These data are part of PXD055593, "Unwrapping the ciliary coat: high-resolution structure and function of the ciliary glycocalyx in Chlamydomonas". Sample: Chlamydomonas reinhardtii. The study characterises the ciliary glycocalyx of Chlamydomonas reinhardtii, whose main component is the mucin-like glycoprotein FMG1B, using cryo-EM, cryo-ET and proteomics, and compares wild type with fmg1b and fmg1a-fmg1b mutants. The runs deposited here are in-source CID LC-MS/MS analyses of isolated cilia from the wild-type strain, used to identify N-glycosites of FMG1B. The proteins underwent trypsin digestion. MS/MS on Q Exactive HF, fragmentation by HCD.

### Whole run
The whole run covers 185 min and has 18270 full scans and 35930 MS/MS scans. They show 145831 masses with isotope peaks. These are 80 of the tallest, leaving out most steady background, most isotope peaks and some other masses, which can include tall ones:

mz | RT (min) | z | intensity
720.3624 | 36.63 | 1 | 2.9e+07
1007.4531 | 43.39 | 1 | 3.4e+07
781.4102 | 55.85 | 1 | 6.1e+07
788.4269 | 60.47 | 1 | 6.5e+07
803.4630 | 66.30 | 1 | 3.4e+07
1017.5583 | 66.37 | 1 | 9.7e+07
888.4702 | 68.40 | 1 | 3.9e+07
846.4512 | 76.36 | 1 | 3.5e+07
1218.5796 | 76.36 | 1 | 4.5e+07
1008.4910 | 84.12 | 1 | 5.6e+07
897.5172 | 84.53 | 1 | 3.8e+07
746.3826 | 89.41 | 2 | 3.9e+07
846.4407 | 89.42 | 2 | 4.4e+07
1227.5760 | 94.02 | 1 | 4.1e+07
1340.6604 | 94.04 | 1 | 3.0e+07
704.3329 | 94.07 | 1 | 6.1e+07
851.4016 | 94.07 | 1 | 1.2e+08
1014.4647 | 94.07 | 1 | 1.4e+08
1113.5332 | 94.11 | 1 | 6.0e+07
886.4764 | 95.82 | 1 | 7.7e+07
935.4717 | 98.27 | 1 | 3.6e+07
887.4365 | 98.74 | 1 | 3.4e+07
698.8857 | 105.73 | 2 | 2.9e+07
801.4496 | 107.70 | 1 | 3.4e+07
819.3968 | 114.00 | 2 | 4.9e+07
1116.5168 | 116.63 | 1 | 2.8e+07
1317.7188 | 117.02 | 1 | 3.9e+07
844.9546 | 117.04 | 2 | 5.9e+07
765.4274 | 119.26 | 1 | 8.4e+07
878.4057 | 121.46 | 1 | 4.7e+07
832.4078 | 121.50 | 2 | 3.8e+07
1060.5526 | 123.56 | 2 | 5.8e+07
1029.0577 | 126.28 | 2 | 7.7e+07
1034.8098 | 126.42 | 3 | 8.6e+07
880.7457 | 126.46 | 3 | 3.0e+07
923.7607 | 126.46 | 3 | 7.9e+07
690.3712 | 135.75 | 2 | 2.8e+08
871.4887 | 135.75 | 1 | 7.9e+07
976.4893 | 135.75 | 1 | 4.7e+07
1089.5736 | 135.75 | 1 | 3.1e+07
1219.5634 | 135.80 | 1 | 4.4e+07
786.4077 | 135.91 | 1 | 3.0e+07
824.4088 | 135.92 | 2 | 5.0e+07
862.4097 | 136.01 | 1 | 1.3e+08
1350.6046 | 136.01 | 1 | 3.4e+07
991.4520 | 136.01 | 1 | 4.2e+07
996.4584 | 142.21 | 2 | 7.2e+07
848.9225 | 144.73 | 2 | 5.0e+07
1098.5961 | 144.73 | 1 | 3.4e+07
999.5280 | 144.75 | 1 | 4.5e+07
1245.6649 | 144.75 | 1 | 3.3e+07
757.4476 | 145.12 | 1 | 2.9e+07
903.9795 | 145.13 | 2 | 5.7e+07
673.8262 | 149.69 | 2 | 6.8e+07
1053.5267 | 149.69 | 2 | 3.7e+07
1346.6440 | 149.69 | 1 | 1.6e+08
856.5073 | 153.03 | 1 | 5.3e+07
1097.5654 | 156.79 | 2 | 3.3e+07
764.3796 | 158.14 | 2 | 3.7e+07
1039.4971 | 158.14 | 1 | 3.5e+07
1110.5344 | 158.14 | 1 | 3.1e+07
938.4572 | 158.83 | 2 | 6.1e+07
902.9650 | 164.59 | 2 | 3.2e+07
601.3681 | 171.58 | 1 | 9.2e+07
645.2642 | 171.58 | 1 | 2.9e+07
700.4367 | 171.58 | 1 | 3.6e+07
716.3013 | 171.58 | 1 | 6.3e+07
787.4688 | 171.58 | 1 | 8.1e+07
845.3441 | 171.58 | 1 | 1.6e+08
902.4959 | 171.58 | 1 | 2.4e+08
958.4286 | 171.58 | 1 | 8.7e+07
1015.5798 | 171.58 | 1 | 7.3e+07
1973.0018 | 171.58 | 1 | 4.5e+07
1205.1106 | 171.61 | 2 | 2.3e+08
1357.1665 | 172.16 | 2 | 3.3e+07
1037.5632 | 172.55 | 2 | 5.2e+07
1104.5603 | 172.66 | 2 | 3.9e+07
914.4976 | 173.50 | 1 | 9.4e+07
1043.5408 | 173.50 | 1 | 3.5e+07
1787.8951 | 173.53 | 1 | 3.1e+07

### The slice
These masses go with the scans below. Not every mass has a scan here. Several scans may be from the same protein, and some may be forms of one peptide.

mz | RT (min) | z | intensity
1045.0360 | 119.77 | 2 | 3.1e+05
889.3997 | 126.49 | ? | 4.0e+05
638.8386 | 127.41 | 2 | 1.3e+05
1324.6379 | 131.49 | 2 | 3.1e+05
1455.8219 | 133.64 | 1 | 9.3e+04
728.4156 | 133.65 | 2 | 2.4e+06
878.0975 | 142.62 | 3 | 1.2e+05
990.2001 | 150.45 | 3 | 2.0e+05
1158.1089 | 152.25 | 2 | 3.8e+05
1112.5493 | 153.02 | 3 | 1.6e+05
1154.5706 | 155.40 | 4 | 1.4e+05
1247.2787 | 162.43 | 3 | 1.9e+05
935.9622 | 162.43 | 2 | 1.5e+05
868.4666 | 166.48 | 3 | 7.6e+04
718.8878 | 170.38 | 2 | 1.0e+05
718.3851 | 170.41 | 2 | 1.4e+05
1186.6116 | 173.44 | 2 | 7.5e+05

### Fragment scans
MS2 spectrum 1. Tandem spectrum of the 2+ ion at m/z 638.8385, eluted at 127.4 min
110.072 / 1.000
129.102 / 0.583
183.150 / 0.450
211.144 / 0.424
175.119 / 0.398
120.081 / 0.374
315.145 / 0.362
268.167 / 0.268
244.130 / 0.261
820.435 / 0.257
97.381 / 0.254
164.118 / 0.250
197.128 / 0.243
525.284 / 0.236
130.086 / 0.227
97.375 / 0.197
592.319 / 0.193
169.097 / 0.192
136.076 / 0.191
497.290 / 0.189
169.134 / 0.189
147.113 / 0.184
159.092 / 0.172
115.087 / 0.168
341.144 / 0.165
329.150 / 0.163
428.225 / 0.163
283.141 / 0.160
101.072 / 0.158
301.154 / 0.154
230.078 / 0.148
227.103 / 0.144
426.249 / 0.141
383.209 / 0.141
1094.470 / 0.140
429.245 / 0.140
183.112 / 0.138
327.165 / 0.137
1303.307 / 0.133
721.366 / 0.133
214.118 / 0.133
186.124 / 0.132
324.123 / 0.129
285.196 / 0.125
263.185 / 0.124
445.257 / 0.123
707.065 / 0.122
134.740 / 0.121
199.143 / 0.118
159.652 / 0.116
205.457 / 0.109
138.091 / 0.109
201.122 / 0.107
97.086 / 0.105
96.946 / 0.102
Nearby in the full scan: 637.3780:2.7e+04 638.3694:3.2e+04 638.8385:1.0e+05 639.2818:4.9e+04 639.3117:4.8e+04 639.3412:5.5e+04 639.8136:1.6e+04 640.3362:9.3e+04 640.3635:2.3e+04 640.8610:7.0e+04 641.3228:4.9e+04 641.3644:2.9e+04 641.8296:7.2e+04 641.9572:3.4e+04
Identified fragments: [(175.119, "y1"), (445.257, "y4"), (592.319, "y5"), (721.366, "y6"), (820.435, "y7"), (244.130, "b2"), (428.225, "y4-NH3"), (227.103, "b2-NH3"), (341.144, "b3-NH3"), (120.081, "immonium F")]
Best candidate: KDNVVEFVGNR, 99%

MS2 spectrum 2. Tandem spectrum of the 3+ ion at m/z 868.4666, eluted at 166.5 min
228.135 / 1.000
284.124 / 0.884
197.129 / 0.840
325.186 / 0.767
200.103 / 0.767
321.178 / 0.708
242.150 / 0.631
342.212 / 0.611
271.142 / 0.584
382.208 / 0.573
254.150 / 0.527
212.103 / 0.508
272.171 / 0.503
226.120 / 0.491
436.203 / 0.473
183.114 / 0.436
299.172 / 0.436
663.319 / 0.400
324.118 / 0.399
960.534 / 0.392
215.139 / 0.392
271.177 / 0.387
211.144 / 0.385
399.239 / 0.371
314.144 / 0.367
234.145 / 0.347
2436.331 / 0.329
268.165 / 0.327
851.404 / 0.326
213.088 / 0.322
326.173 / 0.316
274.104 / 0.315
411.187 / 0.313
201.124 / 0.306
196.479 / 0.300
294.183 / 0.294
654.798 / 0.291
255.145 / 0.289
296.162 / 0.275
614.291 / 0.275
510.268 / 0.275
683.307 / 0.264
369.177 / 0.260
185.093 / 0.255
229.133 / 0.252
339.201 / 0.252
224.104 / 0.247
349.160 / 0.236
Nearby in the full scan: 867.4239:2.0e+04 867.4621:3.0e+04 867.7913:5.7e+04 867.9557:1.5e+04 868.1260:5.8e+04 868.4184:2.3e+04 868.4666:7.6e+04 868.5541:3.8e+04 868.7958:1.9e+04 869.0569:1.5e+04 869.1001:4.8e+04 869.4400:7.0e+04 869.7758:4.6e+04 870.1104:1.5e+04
Identified fragments: [(234.145, "y2"), (321.178, "y3"), (436.203, "y4"), (228.135, "b3"), (299.172, "b4"), (271.177, "a4")]
Best candidate: LGGAAGIAQALGTDLKEGLSDAGVDSSK with an M+2 precursor, 60%

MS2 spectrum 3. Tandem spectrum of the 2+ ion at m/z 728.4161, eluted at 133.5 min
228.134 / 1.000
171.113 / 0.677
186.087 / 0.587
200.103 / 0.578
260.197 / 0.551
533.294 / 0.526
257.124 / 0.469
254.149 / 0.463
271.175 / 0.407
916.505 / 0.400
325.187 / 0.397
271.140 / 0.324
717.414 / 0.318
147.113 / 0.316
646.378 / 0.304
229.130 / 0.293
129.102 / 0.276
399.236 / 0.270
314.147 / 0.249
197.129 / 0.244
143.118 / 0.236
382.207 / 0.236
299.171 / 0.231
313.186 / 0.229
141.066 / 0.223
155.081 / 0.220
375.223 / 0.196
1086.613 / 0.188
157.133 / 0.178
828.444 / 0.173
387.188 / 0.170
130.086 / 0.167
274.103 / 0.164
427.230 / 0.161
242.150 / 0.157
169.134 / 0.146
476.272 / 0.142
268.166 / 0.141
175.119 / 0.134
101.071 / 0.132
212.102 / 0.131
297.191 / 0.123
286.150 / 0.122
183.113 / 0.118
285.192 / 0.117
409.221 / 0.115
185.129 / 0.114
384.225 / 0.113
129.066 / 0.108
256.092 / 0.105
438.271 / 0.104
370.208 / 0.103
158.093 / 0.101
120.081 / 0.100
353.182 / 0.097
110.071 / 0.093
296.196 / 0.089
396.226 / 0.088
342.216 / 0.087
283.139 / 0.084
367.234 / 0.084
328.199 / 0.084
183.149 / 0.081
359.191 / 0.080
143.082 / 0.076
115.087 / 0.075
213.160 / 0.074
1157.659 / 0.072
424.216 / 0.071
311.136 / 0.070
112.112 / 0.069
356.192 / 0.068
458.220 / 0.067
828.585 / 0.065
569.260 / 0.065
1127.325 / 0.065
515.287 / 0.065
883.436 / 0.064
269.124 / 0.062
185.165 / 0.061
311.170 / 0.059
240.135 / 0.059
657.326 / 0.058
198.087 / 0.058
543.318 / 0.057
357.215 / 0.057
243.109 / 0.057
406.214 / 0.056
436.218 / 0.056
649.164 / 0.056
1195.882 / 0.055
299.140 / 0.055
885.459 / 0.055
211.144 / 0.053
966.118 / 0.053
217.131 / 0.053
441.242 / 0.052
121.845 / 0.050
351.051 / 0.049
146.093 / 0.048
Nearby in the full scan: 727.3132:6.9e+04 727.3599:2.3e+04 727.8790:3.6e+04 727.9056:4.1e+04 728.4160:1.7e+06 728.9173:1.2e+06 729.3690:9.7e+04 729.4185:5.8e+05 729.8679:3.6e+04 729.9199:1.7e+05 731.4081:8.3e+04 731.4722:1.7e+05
Identified fragments: [(147.113, "y1"), (260.197, "y2"), (375.223, "y3"), (476.272, "y4"), (533.294, "y5"), (646.378, "y6"), (717.414, "y7"), (916.505, "y9"), (1086.613, "y11"), (1157.659, "y12"), (171.113, "b2"), (228.134, "b3"), (299.171, "b4"), (370.208, "b5"), (427.230, "b6"), (129.102, "y1-H2O"), (130.086, "y1-NH3"), (357.215, "y3-H2O"), (515.287, "y5-H2O"), (828.444, "y8-NH3"), (409.221, "b6-H2O"), (143.118, "a2"), (271.175, "a4"), (342.216, "a5"), (399.236, "a6"), (186.087, "int(GGA)"), (200.103, "int(GAA)"), (242.150, "int(AGI)"), (256.092, "int(GTD-H2O)"), (257.124, "int(GGAA)"), (271.140, "int(AQA)"), (274.103, "int(GTD)"), (313.186, "int(IAQ)"), (384.225, "int(IAQA)"), (387.188, "int(LGTD)"), (101.071, "immonium Q")]
Best candidate: LGGAAGIAQALGTDLK, 99%

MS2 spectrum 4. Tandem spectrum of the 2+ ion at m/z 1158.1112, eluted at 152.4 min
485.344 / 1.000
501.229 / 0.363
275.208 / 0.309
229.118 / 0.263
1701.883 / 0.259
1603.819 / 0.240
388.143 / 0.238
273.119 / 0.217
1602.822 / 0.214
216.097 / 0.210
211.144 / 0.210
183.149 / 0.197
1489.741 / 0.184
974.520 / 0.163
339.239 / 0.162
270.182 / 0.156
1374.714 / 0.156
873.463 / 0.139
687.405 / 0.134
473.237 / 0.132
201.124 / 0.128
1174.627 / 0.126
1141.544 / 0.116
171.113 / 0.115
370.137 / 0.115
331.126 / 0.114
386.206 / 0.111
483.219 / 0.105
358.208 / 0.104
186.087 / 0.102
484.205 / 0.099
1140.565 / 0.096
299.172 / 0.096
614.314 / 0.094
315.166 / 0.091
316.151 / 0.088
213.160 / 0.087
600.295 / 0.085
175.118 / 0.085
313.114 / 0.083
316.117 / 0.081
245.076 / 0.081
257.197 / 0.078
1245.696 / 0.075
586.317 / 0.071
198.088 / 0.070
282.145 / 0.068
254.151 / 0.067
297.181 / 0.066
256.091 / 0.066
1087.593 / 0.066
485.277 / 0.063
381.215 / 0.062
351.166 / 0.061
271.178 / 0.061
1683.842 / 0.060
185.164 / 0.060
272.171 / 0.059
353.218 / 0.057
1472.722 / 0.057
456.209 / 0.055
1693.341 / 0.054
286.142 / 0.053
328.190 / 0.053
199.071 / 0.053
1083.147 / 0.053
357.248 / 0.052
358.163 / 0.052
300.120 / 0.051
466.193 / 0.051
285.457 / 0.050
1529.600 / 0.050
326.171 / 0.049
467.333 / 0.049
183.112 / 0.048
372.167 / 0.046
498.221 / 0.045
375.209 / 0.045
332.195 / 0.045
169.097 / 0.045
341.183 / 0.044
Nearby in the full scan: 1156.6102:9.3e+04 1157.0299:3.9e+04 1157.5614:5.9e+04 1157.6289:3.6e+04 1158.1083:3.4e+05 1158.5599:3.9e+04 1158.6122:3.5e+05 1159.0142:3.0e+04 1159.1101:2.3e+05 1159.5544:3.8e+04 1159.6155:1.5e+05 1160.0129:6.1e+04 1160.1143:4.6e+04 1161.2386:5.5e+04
Identified fragments: [(275.208, "y2"), (485.344, "y4"), (687.405, "y6"), (873.463, "y8"), (974.520, "y9"), (1087.593, "y10"), (1174.627, "y11"), (1374.714, "y13"), (1489.741, "y14"), (1602.822, "y15"), (1701.883, "y16"), (229.118, "b2"), (316.151, "b3"), (501.229, "b5"), (614.314, "b6"), (257.197, "y2-H2O"), (467.333, "y4-H2O"), (1472.722, "y14-NH3"), (483.219, "b5-H2O"), (484.205, "b5-NH3"), (201.124, "a2"), (473.237, "a5"), (586.317, "a6"), (171.113, "int(GI)"), (183.149, "int(PI-CO)"), (185.164, "int(IV-CO)"), (186.087, "int(QG)"), (198.088, "int(SQ-H2O)"), (211.144, "int(PI)"), (213.160, "int(IV)"), (216.097, "int(SQ)"), (245.076, "int(DE)"), (270.182, "int(GIV)"), (273.119, "int(SQG)"), (299.172, "int(QGI)"), (300.120, "int(SDP)"), (313.114, "int(DSQ-H2O)"), (326.171, "int(DPI)"), (331.126, "int(DSQ)"), (339.239, "int(PIK)"), (358.163, "int(LDE)"), (386.206, "int(SQGI)"), (388.143, "int(DSQG)"), (1603.819, "y15 iso1")]
Best candidate: IDSQGIVLDEASLTGESDPIKK, 70%; alternatively IDSQGLVLDEASLTGESDPIKK, 30%
I/L variants: identical fragment masses.

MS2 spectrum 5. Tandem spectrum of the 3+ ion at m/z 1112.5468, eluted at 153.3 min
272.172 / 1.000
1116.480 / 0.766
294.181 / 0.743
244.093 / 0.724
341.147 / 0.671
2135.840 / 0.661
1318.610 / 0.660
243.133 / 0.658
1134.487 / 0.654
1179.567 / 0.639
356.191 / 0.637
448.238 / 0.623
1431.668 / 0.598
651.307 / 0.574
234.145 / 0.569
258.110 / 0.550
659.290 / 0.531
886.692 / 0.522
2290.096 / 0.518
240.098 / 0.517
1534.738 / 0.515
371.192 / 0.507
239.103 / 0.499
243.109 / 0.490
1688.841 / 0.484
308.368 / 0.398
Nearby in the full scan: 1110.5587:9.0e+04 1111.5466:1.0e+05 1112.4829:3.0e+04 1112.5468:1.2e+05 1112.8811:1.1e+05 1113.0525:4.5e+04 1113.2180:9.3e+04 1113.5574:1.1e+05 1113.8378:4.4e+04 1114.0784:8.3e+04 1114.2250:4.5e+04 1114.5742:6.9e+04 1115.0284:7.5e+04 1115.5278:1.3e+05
Identified fragments: [(294.181, "y2"), (1179.567, "y10"), (1534.738, "y13"), (1134.487, "b10"), (1318.610, "b12"), (1116.480, "b10-H2O"), (341.147, "int(PNE)"), (356.191, "int(QLN)"), (371.192, "int(LEQ)")]
Best candidate: SSPNEFHAYTIALEQLNQINAEKDQEAFK, 60%

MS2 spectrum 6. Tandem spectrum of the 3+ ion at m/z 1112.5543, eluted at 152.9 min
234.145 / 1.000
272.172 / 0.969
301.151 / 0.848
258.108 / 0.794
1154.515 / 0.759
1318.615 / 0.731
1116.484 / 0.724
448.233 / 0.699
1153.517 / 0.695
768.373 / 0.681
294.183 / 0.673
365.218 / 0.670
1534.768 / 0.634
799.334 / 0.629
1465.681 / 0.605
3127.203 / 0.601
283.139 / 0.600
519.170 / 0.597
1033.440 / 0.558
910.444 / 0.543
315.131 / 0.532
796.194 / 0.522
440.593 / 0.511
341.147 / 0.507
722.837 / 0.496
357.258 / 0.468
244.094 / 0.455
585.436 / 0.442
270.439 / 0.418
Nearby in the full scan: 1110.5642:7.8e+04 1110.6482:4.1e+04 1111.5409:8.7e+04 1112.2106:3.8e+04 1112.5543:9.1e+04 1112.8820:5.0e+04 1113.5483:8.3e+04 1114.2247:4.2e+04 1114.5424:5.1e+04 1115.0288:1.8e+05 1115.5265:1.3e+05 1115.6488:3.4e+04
Identified fragments: [(294.183, "y2"), (365.218, "y3"), (1534.768, "y13"), (799.334, "b7"), (1033.440, "b9"), (1318.615, "b12"), (1116.484, "b10-H2O"), (315.131, "int(NAE)"), (341.147, "int(PNE)")]
Best candidate: SSPNEFHAYTIALEQLNQINAEKDQEAFK, 60%

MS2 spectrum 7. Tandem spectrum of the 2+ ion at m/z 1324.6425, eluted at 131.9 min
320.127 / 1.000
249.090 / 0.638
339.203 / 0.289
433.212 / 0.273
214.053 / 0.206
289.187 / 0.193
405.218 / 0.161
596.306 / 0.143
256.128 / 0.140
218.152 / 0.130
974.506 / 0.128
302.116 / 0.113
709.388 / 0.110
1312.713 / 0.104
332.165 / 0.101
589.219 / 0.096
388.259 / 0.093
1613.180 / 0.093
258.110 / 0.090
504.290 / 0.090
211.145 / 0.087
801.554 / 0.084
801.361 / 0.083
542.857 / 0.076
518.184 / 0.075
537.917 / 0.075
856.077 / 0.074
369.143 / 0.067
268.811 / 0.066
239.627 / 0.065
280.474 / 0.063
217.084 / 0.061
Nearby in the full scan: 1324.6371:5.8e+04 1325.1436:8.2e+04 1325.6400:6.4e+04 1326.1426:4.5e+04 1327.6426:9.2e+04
Identified fragments: [(218.152, "y2"), (289.187, "y3"), (388.259, "y4"), (974.506, "y9"), (1312.713, "y12"), (249.090, "b2"), (320.127, "b3"), (433.212, "b4"), (256.128, "b3-CH4SO"), (302.116, "b3-H2O"), (405.218, "a4"), (211.145, "int(PL)"), (217.084, "int(SE)"), (258.110, "int(QE)"), (332.165, "int(M[Oxidation]AL)"), (339.203, "int(PLQ)"), (596.306, "int(PLQEQ)"), (709.388, "int(PLQEQL)")]
Best candidate: TM[Oxidation]ALVSEAGDDETPLQEQLTDVAAK, 90%

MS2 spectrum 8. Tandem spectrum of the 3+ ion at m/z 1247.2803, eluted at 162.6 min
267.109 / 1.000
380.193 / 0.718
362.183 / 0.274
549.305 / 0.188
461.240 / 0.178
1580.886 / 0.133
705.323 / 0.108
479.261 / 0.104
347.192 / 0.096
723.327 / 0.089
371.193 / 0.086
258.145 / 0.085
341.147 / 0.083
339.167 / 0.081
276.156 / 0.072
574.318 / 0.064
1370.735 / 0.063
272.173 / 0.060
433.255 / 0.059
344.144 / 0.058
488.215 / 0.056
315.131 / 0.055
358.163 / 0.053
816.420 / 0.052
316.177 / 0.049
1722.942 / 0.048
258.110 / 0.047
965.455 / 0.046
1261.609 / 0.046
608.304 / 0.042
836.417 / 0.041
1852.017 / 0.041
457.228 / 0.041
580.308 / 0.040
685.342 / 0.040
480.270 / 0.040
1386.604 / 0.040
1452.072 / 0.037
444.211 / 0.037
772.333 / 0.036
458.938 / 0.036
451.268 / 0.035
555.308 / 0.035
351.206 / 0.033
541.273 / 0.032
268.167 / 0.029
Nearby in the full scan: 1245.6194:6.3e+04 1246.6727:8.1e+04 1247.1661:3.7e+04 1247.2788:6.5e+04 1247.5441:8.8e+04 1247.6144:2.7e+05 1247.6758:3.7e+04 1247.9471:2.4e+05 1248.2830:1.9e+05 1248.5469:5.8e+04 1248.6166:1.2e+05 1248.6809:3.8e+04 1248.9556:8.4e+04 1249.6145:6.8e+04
Identified fragments: [(276.156, "y2"), (347.192, "y3"), (461.240, "y4"), (574.318, "y5"), (816.420, "y7"), (1370.735, "y12"), (267.109, "b2"), (380.193, "b3"), (479.261, "b4"), (608.304, "b5"), (723.327, "b6"), (836.417, "b7"), (965.455, "b8"), (258.145, "y2-H2O"), (444.211, "y4-NH3"), (685.342, "y6-NH3"), (362.183, "b3-H2O"), (705.323, "b6-H2O"), (451.268, "a4"), (580.308, "a5"), (258.110, "int(EQ)"), (315.131, "int(NAE)"), (341.147, "int(PNE)"), (344.144, "int(VED)"), (358.163, "int(EDL)"), (371.193, "int(LEQ)"), (457.228, "int(LVED)"), (488.215, "int(PNEF)")]
Best candidate: EHLVEDLETGSSPNEFHAYTIALEQLNQINAEK, 90%

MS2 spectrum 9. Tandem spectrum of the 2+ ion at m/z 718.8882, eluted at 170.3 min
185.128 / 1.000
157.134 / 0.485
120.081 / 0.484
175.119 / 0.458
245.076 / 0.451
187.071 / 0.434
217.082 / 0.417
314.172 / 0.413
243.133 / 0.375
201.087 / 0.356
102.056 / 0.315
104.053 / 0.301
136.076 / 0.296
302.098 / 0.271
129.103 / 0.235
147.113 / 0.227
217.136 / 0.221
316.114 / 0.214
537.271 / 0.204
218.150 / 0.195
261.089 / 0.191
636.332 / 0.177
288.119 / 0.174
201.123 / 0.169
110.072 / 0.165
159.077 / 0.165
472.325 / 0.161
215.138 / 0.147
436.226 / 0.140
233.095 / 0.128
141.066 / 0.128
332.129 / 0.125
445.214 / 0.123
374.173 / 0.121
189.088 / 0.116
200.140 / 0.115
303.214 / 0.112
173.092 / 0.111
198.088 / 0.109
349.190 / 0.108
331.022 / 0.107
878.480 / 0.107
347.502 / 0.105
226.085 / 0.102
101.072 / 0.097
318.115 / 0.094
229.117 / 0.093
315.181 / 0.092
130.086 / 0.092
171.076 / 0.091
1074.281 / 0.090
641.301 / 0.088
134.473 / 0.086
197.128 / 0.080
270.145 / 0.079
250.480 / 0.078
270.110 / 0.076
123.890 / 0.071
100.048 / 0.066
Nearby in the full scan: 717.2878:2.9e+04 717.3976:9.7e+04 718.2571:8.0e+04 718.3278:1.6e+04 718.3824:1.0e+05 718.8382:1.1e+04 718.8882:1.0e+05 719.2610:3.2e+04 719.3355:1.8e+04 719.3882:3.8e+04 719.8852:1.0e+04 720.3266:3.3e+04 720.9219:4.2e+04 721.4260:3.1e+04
Identified fragments: [(147.113, "y1"), (218.150, "y2"), (349.190, "y3"), (436.226, "y4"), (537.271, "y5"), (636.332, "y6"), (878.480, "y8"), (185.128, "b2"), (314.172, "b3"), (445.214, "b4"), (129.103, "y1-H2O"), (130.086, "y1-NH3"), (200.140, "y2-H2O"), (201.123, "y2-NH3"), (157.134, "a2"), (332.129, "int(AEM)"), (374.173, "int(EMI)"), (102.056, "immonium E"), (104.053, "immonium M")]
Best candidate: LAEMIELVTSMAK with an M+1 precursor, 99%

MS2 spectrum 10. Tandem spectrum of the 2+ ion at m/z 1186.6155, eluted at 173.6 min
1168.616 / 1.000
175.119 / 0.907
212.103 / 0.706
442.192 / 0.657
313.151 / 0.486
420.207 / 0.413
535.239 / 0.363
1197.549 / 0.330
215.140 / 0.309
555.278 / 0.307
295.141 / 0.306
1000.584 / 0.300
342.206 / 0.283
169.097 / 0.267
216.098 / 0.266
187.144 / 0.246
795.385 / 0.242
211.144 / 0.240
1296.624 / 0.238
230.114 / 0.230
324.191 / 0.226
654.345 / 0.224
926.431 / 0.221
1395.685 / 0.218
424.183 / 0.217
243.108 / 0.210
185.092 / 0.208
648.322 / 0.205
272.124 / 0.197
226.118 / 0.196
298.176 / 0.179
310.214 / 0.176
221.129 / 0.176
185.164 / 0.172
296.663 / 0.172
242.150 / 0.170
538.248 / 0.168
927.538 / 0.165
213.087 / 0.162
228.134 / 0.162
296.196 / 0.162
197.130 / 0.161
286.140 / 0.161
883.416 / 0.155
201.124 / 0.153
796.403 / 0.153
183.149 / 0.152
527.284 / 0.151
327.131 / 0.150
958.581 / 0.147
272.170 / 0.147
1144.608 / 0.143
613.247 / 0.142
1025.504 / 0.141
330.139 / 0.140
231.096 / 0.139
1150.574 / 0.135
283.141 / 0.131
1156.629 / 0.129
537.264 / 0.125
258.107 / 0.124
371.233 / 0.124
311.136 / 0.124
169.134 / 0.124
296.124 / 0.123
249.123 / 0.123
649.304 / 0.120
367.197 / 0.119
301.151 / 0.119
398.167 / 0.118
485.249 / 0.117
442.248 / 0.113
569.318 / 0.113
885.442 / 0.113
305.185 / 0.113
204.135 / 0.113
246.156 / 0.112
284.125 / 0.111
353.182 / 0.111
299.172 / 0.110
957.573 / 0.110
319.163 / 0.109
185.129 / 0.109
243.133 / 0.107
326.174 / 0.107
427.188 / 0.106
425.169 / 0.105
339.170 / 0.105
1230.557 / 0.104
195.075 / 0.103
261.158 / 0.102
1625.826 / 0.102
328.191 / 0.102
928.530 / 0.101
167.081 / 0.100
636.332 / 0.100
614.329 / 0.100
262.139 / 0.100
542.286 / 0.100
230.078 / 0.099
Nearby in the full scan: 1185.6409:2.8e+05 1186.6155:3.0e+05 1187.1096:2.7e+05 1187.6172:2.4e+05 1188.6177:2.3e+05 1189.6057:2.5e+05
Identified fragments: [(262.139, "y2"), (319.163, "y3"), (420.207, "y4"), (535.239, "y5"), (648.322, "y6"), (795.385, "y7"), (926.431, "y8"), (1025.504, "y9"), (1197.549, "y11"), (1296.624, "y12"), (1395.685, "y13"), (324.191, "b3"), (301.151, "y3-H2O"), (296.196, "a3")]
Best candidate: [Gln->pyro-Glu]-QVLVPNTEIVVGDVMFLDTGDK, 99%

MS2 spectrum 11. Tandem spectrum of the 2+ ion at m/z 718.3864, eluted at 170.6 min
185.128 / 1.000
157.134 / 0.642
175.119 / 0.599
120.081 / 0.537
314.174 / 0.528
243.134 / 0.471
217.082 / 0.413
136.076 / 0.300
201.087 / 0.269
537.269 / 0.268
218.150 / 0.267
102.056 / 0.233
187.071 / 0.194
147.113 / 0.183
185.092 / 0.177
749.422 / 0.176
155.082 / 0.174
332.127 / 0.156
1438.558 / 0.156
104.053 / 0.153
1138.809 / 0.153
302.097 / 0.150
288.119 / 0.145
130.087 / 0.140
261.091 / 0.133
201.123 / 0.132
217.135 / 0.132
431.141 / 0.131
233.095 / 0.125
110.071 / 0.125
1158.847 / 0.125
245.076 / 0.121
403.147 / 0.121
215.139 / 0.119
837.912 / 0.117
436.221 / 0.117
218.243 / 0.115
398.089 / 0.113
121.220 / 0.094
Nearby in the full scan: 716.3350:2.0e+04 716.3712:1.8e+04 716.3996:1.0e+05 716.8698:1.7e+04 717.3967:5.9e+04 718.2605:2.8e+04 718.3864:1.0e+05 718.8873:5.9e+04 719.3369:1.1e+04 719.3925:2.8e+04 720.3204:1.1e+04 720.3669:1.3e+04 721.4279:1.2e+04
Identified fragments: [(147.113, "y1"), (218.150, "y2"), (436.221, "y4"), (537.269, "y5"), (749.422, "y7"), (185.128, "b2"), (314.174, "b3"), (130.087, "y1-NH3"), (201.123, "y2-NH3"), (157.134, "a2"), (332.127, "int(AEM)"), (102.056, "immonium E"), (104.053, "immonium M")]
Best candidate: LAEMIELVTSMAK, 99%

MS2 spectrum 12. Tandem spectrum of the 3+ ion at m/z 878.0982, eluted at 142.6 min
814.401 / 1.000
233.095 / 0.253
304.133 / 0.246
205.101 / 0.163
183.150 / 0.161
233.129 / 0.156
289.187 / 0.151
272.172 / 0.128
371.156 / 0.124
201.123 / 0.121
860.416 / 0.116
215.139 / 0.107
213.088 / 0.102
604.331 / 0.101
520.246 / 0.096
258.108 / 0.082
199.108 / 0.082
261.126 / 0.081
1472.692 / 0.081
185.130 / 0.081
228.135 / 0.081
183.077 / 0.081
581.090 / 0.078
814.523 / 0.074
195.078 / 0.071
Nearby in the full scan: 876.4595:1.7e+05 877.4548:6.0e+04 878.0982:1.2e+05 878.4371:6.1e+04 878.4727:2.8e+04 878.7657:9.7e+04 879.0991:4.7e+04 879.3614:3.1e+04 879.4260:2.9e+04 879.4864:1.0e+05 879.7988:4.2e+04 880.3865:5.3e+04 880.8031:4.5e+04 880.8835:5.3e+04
Compared with scan 7, the neutral mass is about 16.00 Da lighter. Recurring here: scan 7's y3. Shifted by that mass: that scan's b2 to 233.095, b3 to 304.133.
Identified fragments: [(289.187, "y3"), (604.331, "y6"), (233.095, "b2"), (304.133, "b3"), (860.416, "b9"), (201.123, "y2-NH3"), (205.101, "a2"), (258.108, "int(EAG)")]
Best candidate: TMALVSEAGDDETPLQEQLTDVAAK, 60%

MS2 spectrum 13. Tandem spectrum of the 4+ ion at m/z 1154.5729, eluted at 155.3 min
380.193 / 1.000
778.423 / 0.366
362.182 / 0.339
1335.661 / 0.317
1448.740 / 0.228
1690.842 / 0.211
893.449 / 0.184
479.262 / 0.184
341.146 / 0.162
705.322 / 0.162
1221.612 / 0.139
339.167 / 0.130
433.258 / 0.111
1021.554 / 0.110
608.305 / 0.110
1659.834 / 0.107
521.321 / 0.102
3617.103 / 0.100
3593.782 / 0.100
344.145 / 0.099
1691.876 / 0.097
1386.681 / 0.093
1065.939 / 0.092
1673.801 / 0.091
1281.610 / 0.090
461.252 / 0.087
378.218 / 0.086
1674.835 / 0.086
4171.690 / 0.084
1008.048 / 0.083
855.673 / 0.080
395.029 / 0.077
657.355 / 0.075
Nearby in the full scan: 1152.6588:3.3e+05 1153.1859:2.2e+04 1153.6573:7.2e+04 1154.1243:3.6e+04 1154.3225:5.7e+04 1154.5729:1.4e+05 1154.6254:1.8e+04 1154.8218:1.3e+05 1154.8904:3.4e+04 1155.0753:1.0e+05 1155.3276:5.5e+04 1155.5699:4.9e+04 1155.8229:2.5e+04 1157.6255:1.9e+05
Identified fragments: [(521.321, "y4"), (778.423, "y6"), (893.449, "y7"), (1021.554, "y8"), (1221.612, "y10"), (1335.661, "y11"), (1448.740, "y12"), (1690.842, "y14"), (380.193, "b3"), (479.262, "b4"), (608.305, "b5"), (433.258, "y3-NH3"), (362.182, "b3-H2O"), (461.252, "b4-H2O"), (705.322, "b6-H2O"), (341.146, "int(PNE)"), (344.145, "int(VED)")]
Best candidate: EHLVEDLETGSSPNEFHAYTIALEQLNQINAEKDQEAFKR with an M+1 precursor, 55%; alternatively EHLVEDLETGSSPN[Deamidated]EFHAYTIALEQLNQINAEKDQEAFKR, 25%
The extra dalton could be deamidation or an isotope peak.

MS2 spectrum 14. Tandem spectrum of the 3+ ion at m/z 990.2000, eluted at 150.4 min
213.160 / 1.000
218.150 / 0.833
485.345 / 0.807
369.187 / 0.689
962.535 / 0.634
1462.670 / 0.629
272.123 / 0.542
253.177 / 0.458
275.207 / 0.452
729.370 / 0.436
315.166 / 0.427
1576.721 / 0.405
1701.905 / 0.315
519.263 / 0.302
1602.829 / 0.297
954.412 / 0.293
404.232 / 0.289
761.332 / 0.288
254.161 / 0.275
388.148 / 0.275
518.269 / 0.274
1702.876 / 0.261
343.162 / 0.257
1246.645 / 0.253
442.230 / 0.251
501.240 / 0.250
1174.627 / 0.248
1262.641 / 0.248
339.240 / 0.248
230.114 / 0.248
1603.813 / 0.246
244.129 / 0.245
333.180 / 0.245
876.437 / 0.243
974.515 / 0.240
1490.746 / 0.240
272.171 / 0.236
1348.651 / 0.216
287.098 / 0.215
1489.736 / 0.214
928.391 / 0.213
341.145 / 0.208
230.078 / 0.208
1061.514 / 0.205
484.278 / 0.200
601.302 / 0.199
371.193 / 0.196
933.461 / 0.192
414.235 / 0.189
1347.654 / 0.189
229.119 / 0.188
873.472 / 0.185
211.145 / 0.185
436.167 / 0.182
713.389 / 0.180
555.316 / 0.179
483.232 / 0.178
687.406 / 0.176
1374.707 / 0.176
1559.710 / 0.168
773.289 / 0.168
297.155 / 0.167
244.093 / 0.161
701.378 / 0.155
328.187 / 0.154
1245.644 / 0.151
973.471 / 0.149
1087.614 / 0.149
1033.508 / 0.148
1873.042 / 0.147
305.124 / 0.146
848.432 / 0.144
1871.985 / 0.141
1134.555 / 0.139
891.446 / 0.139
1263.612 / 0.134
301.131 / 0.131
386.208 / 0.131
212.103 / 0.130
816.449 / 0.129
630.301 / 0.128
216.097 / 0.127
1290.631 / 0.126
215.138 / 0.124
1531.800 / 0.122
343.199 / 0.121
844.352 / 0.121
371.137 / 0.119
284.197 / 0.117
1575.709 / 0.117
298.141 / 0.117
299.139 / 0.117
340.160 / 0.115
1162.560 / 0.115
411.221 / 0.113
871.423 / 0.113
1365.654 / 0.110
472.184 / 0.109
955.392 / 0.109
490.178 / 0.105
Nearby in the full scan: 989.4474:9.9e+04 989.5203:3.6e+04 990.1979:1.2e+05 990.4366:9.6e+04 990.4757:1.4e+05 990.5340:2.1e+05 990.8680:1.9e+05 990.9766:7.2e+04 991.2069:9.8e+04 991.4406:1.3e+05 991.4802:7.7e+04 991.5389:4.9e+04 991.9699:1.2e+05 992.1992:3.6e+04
Identified fragments: [(275.207, "y2"), (485.345, "y4"), (687.406, "y6"), (816.449, "y7"), (873.472, "y8"), (974.515, "y9"), (1087.614, "y10"), (1174.627, "y11"), (1245.644, "y12"), (1374.707, "y13"), (1489.736, "y14"), (1602.829, "y15"), (1701.905, "y16"), (1871.985, "y18"), (213.160, "b2"), (284.197, "b3"), (555.316, "b6"), (244.093, "int(ADG)"), (272.123, "int(DGV)"), (328.187, "int(VID)"), (339.240, "int(PIK)"), (343.162, "int(ADGV)"), (371.193, "int(DGVV)"), (388.148, "int(DSQG)"), (1490.746, "y14 iso1")]
Best candidate: VIADGVVIDSQGIVLDEASLTGESDPIKK, 99%

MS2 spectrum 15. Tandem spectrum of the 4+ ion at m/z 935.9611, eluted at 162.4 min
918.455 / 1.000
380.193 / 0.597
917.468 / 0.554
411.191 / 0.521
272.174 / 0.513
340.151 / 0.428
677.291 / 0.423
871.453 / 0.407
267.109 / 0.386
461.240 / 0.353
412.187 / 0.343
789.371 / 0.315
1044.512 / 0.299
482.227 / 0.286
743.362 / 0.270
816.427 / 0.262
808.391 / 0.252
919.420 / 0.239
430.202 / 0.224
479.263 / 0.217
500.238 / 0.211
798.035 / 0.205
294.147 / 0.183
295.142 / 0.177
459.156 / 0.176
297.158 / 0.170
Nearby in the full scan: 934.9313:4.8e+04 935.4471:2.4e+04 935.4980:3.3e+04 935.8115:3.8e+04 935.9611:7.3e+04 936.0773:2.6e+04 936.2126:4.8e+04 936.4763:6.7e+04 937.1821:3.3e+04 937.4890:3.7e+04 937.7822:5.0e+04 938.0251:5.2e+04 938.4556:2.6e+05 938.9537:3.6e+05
Identified fragments: [(461.240, "y4"), (816.427, "y7"), (267.109, "b2"), (380.193, "b3"), (479.263, "b4")]
Best candidate: EHLVEDLETGSSPNEFHAYTIALEQLNQINAEK with an M+1 precursor, 45%; alternatively EHLVEDLETGSSPN[Deamidated]EFHAYTIALEQLNQINAEK, 10%
The extra dalton could be deamidation or an isotope peak.

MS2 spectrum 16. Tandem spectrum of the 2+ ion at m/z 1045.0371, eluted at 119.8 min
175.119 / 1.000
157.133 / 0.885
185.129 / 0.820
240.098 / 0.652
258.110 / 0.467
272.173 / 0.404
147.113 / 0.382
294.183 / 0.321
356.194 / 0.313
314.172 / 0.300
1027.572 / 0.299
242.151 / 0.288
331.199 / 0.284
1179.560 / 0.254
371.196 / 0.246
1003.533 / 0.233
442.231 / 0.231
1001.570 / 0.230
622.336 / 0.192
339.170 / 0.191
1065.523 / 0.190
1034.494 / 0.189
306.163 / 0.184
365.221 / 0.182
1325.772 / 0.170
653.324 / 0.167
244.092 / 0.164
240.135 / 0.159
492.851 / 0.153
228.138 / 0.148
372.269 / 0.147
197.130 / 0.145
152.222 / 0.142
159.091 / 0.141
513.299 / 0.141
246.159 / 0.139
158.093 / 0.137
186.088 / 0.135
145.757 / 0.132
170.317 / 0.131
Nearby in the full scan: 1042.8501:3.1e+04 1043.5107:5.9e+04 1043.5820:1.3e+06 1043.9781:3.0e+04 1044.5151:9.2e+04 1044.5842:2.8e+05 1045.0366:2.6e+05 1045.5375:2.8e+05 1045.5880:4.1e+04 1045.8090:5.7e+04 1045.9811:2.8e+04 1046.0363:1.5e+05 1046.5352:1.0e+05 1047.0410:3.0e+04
Identified fragments: [(147.113, "y1"), (294.183, "y2"), (365.221, "y3"), (1065.523, "y9"), (1179.560, "y10"), (185.129, "b2"), (314.172, "b3"), (442.231, "b4"), (157.133, "a2"), (356.194, "int(QLN)"), (371.196, "int(LEQ)")]
Best candidate: ALEQLNQINAEKDQEAFK, 90%

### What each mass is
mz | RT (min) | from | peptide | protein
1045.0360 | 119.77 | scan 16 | ALEQLNQINAEKDQEAFK | Calcium-transporting ATPase (A0A2K3E3U6)
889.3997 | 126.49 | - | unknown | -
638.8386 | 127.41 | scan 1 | KDNVVEFVGNR | Calcium-transporting ATPase (A0A2K3E3U6)
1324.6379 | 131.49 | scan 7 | TM[Oxidation]ALVSEAGDDETPLQEQLTDVAAK | Calcium-transporting ATPase (A0A2K3E3U6)
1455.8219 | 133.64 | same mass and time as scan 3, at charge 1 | LGGAAGIAQALGTDLK | Calcium-transporting ATPase (A0A2K3E3U6)
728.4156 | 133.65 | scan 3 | LGGAAGIAQALGTDLK | Calcium-transporting ATPase (A0A2K3E3U6)
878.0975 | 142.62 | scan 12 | TMALVSEAGDDETPLQEQLTDVAAK (uncertain) | Calcium-transporting ATPase (A0A2K3E3U6), if the peptide is right
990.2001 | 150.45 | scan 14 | VIADGVVIDSQGIVLDEASLTGESDPIKK | Calcium-transporting ATPase (A0A2K3E3U6)
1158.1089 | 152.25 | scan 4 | IDSQGIVLDEASLTGESDPIKK (I or L uncertain) | Calcium-transporting ATPase (A0A2K3E3U6)
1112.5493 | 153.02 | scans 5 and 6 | SSPNEFHAYTIALEQLNQINAEKDQEAFK (uncertain) | Calcium-transporting ATPase (A0A2K3E3U6), if the peptide is right
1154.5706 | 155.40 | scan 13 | EHLVEDLETGSSPNEFHAYTIALEQLNQINAEKDQEAFKR with an M+1 precursor (uncertain) | Calcium-transporting ATPase (A0A2K3E3U6), if the peptide is right
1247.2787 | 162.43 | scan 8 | EHLVEDLETGSSPNEFHAYTIALEQLNQINAEK | Calcium-transporting ATPase (A0A2K3E3U6)
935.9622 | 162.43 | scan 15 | EHLVEDLETGSSPNEFHAYTIALEQLNQINAEK with an M+1 precursor (only a guess) | Calcium-transporting ATPase (A0A2K3E3U6), if the peptide is right
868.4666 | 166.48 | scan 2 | LGGAAGIAQALGTDLKEGLSDAGVDSSK with an M+2 precursor (uncertain) | Calcium-transporting ATPase (A0A2K3E3U6), if the peptide is right
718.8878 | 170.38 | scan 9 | LAEMIELVTSMAK with an M+1 precursor | Calcium-transporting ATPase (A0A2K3E3U6)
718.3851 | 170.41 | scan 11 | LAEMIELVTSMAK | Calcium-transporting ATPase (A0A2K3E3U6)
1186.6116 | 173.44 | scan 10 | [Gln->pyro-Glu]-QVLVPNTEIVVGDVMFLDTGDK | Calcium-transporting ATPase (A0A2K3E3U6)

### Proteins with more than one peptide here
- Scans 1, 3, 4, 7, 8, 9, 10, 11, 14 and 16: 9 peptides of Calcium-transporting ATPase (CHLRE_02g145100v5, A0A2K3E3U6). These scans cover residues 4-42, 44-59, 174-224, 259-283, 433-443 and 528-540 of its 1184 residues. Scans 2, 5, 6, 12, 13 and 15 may belong here too.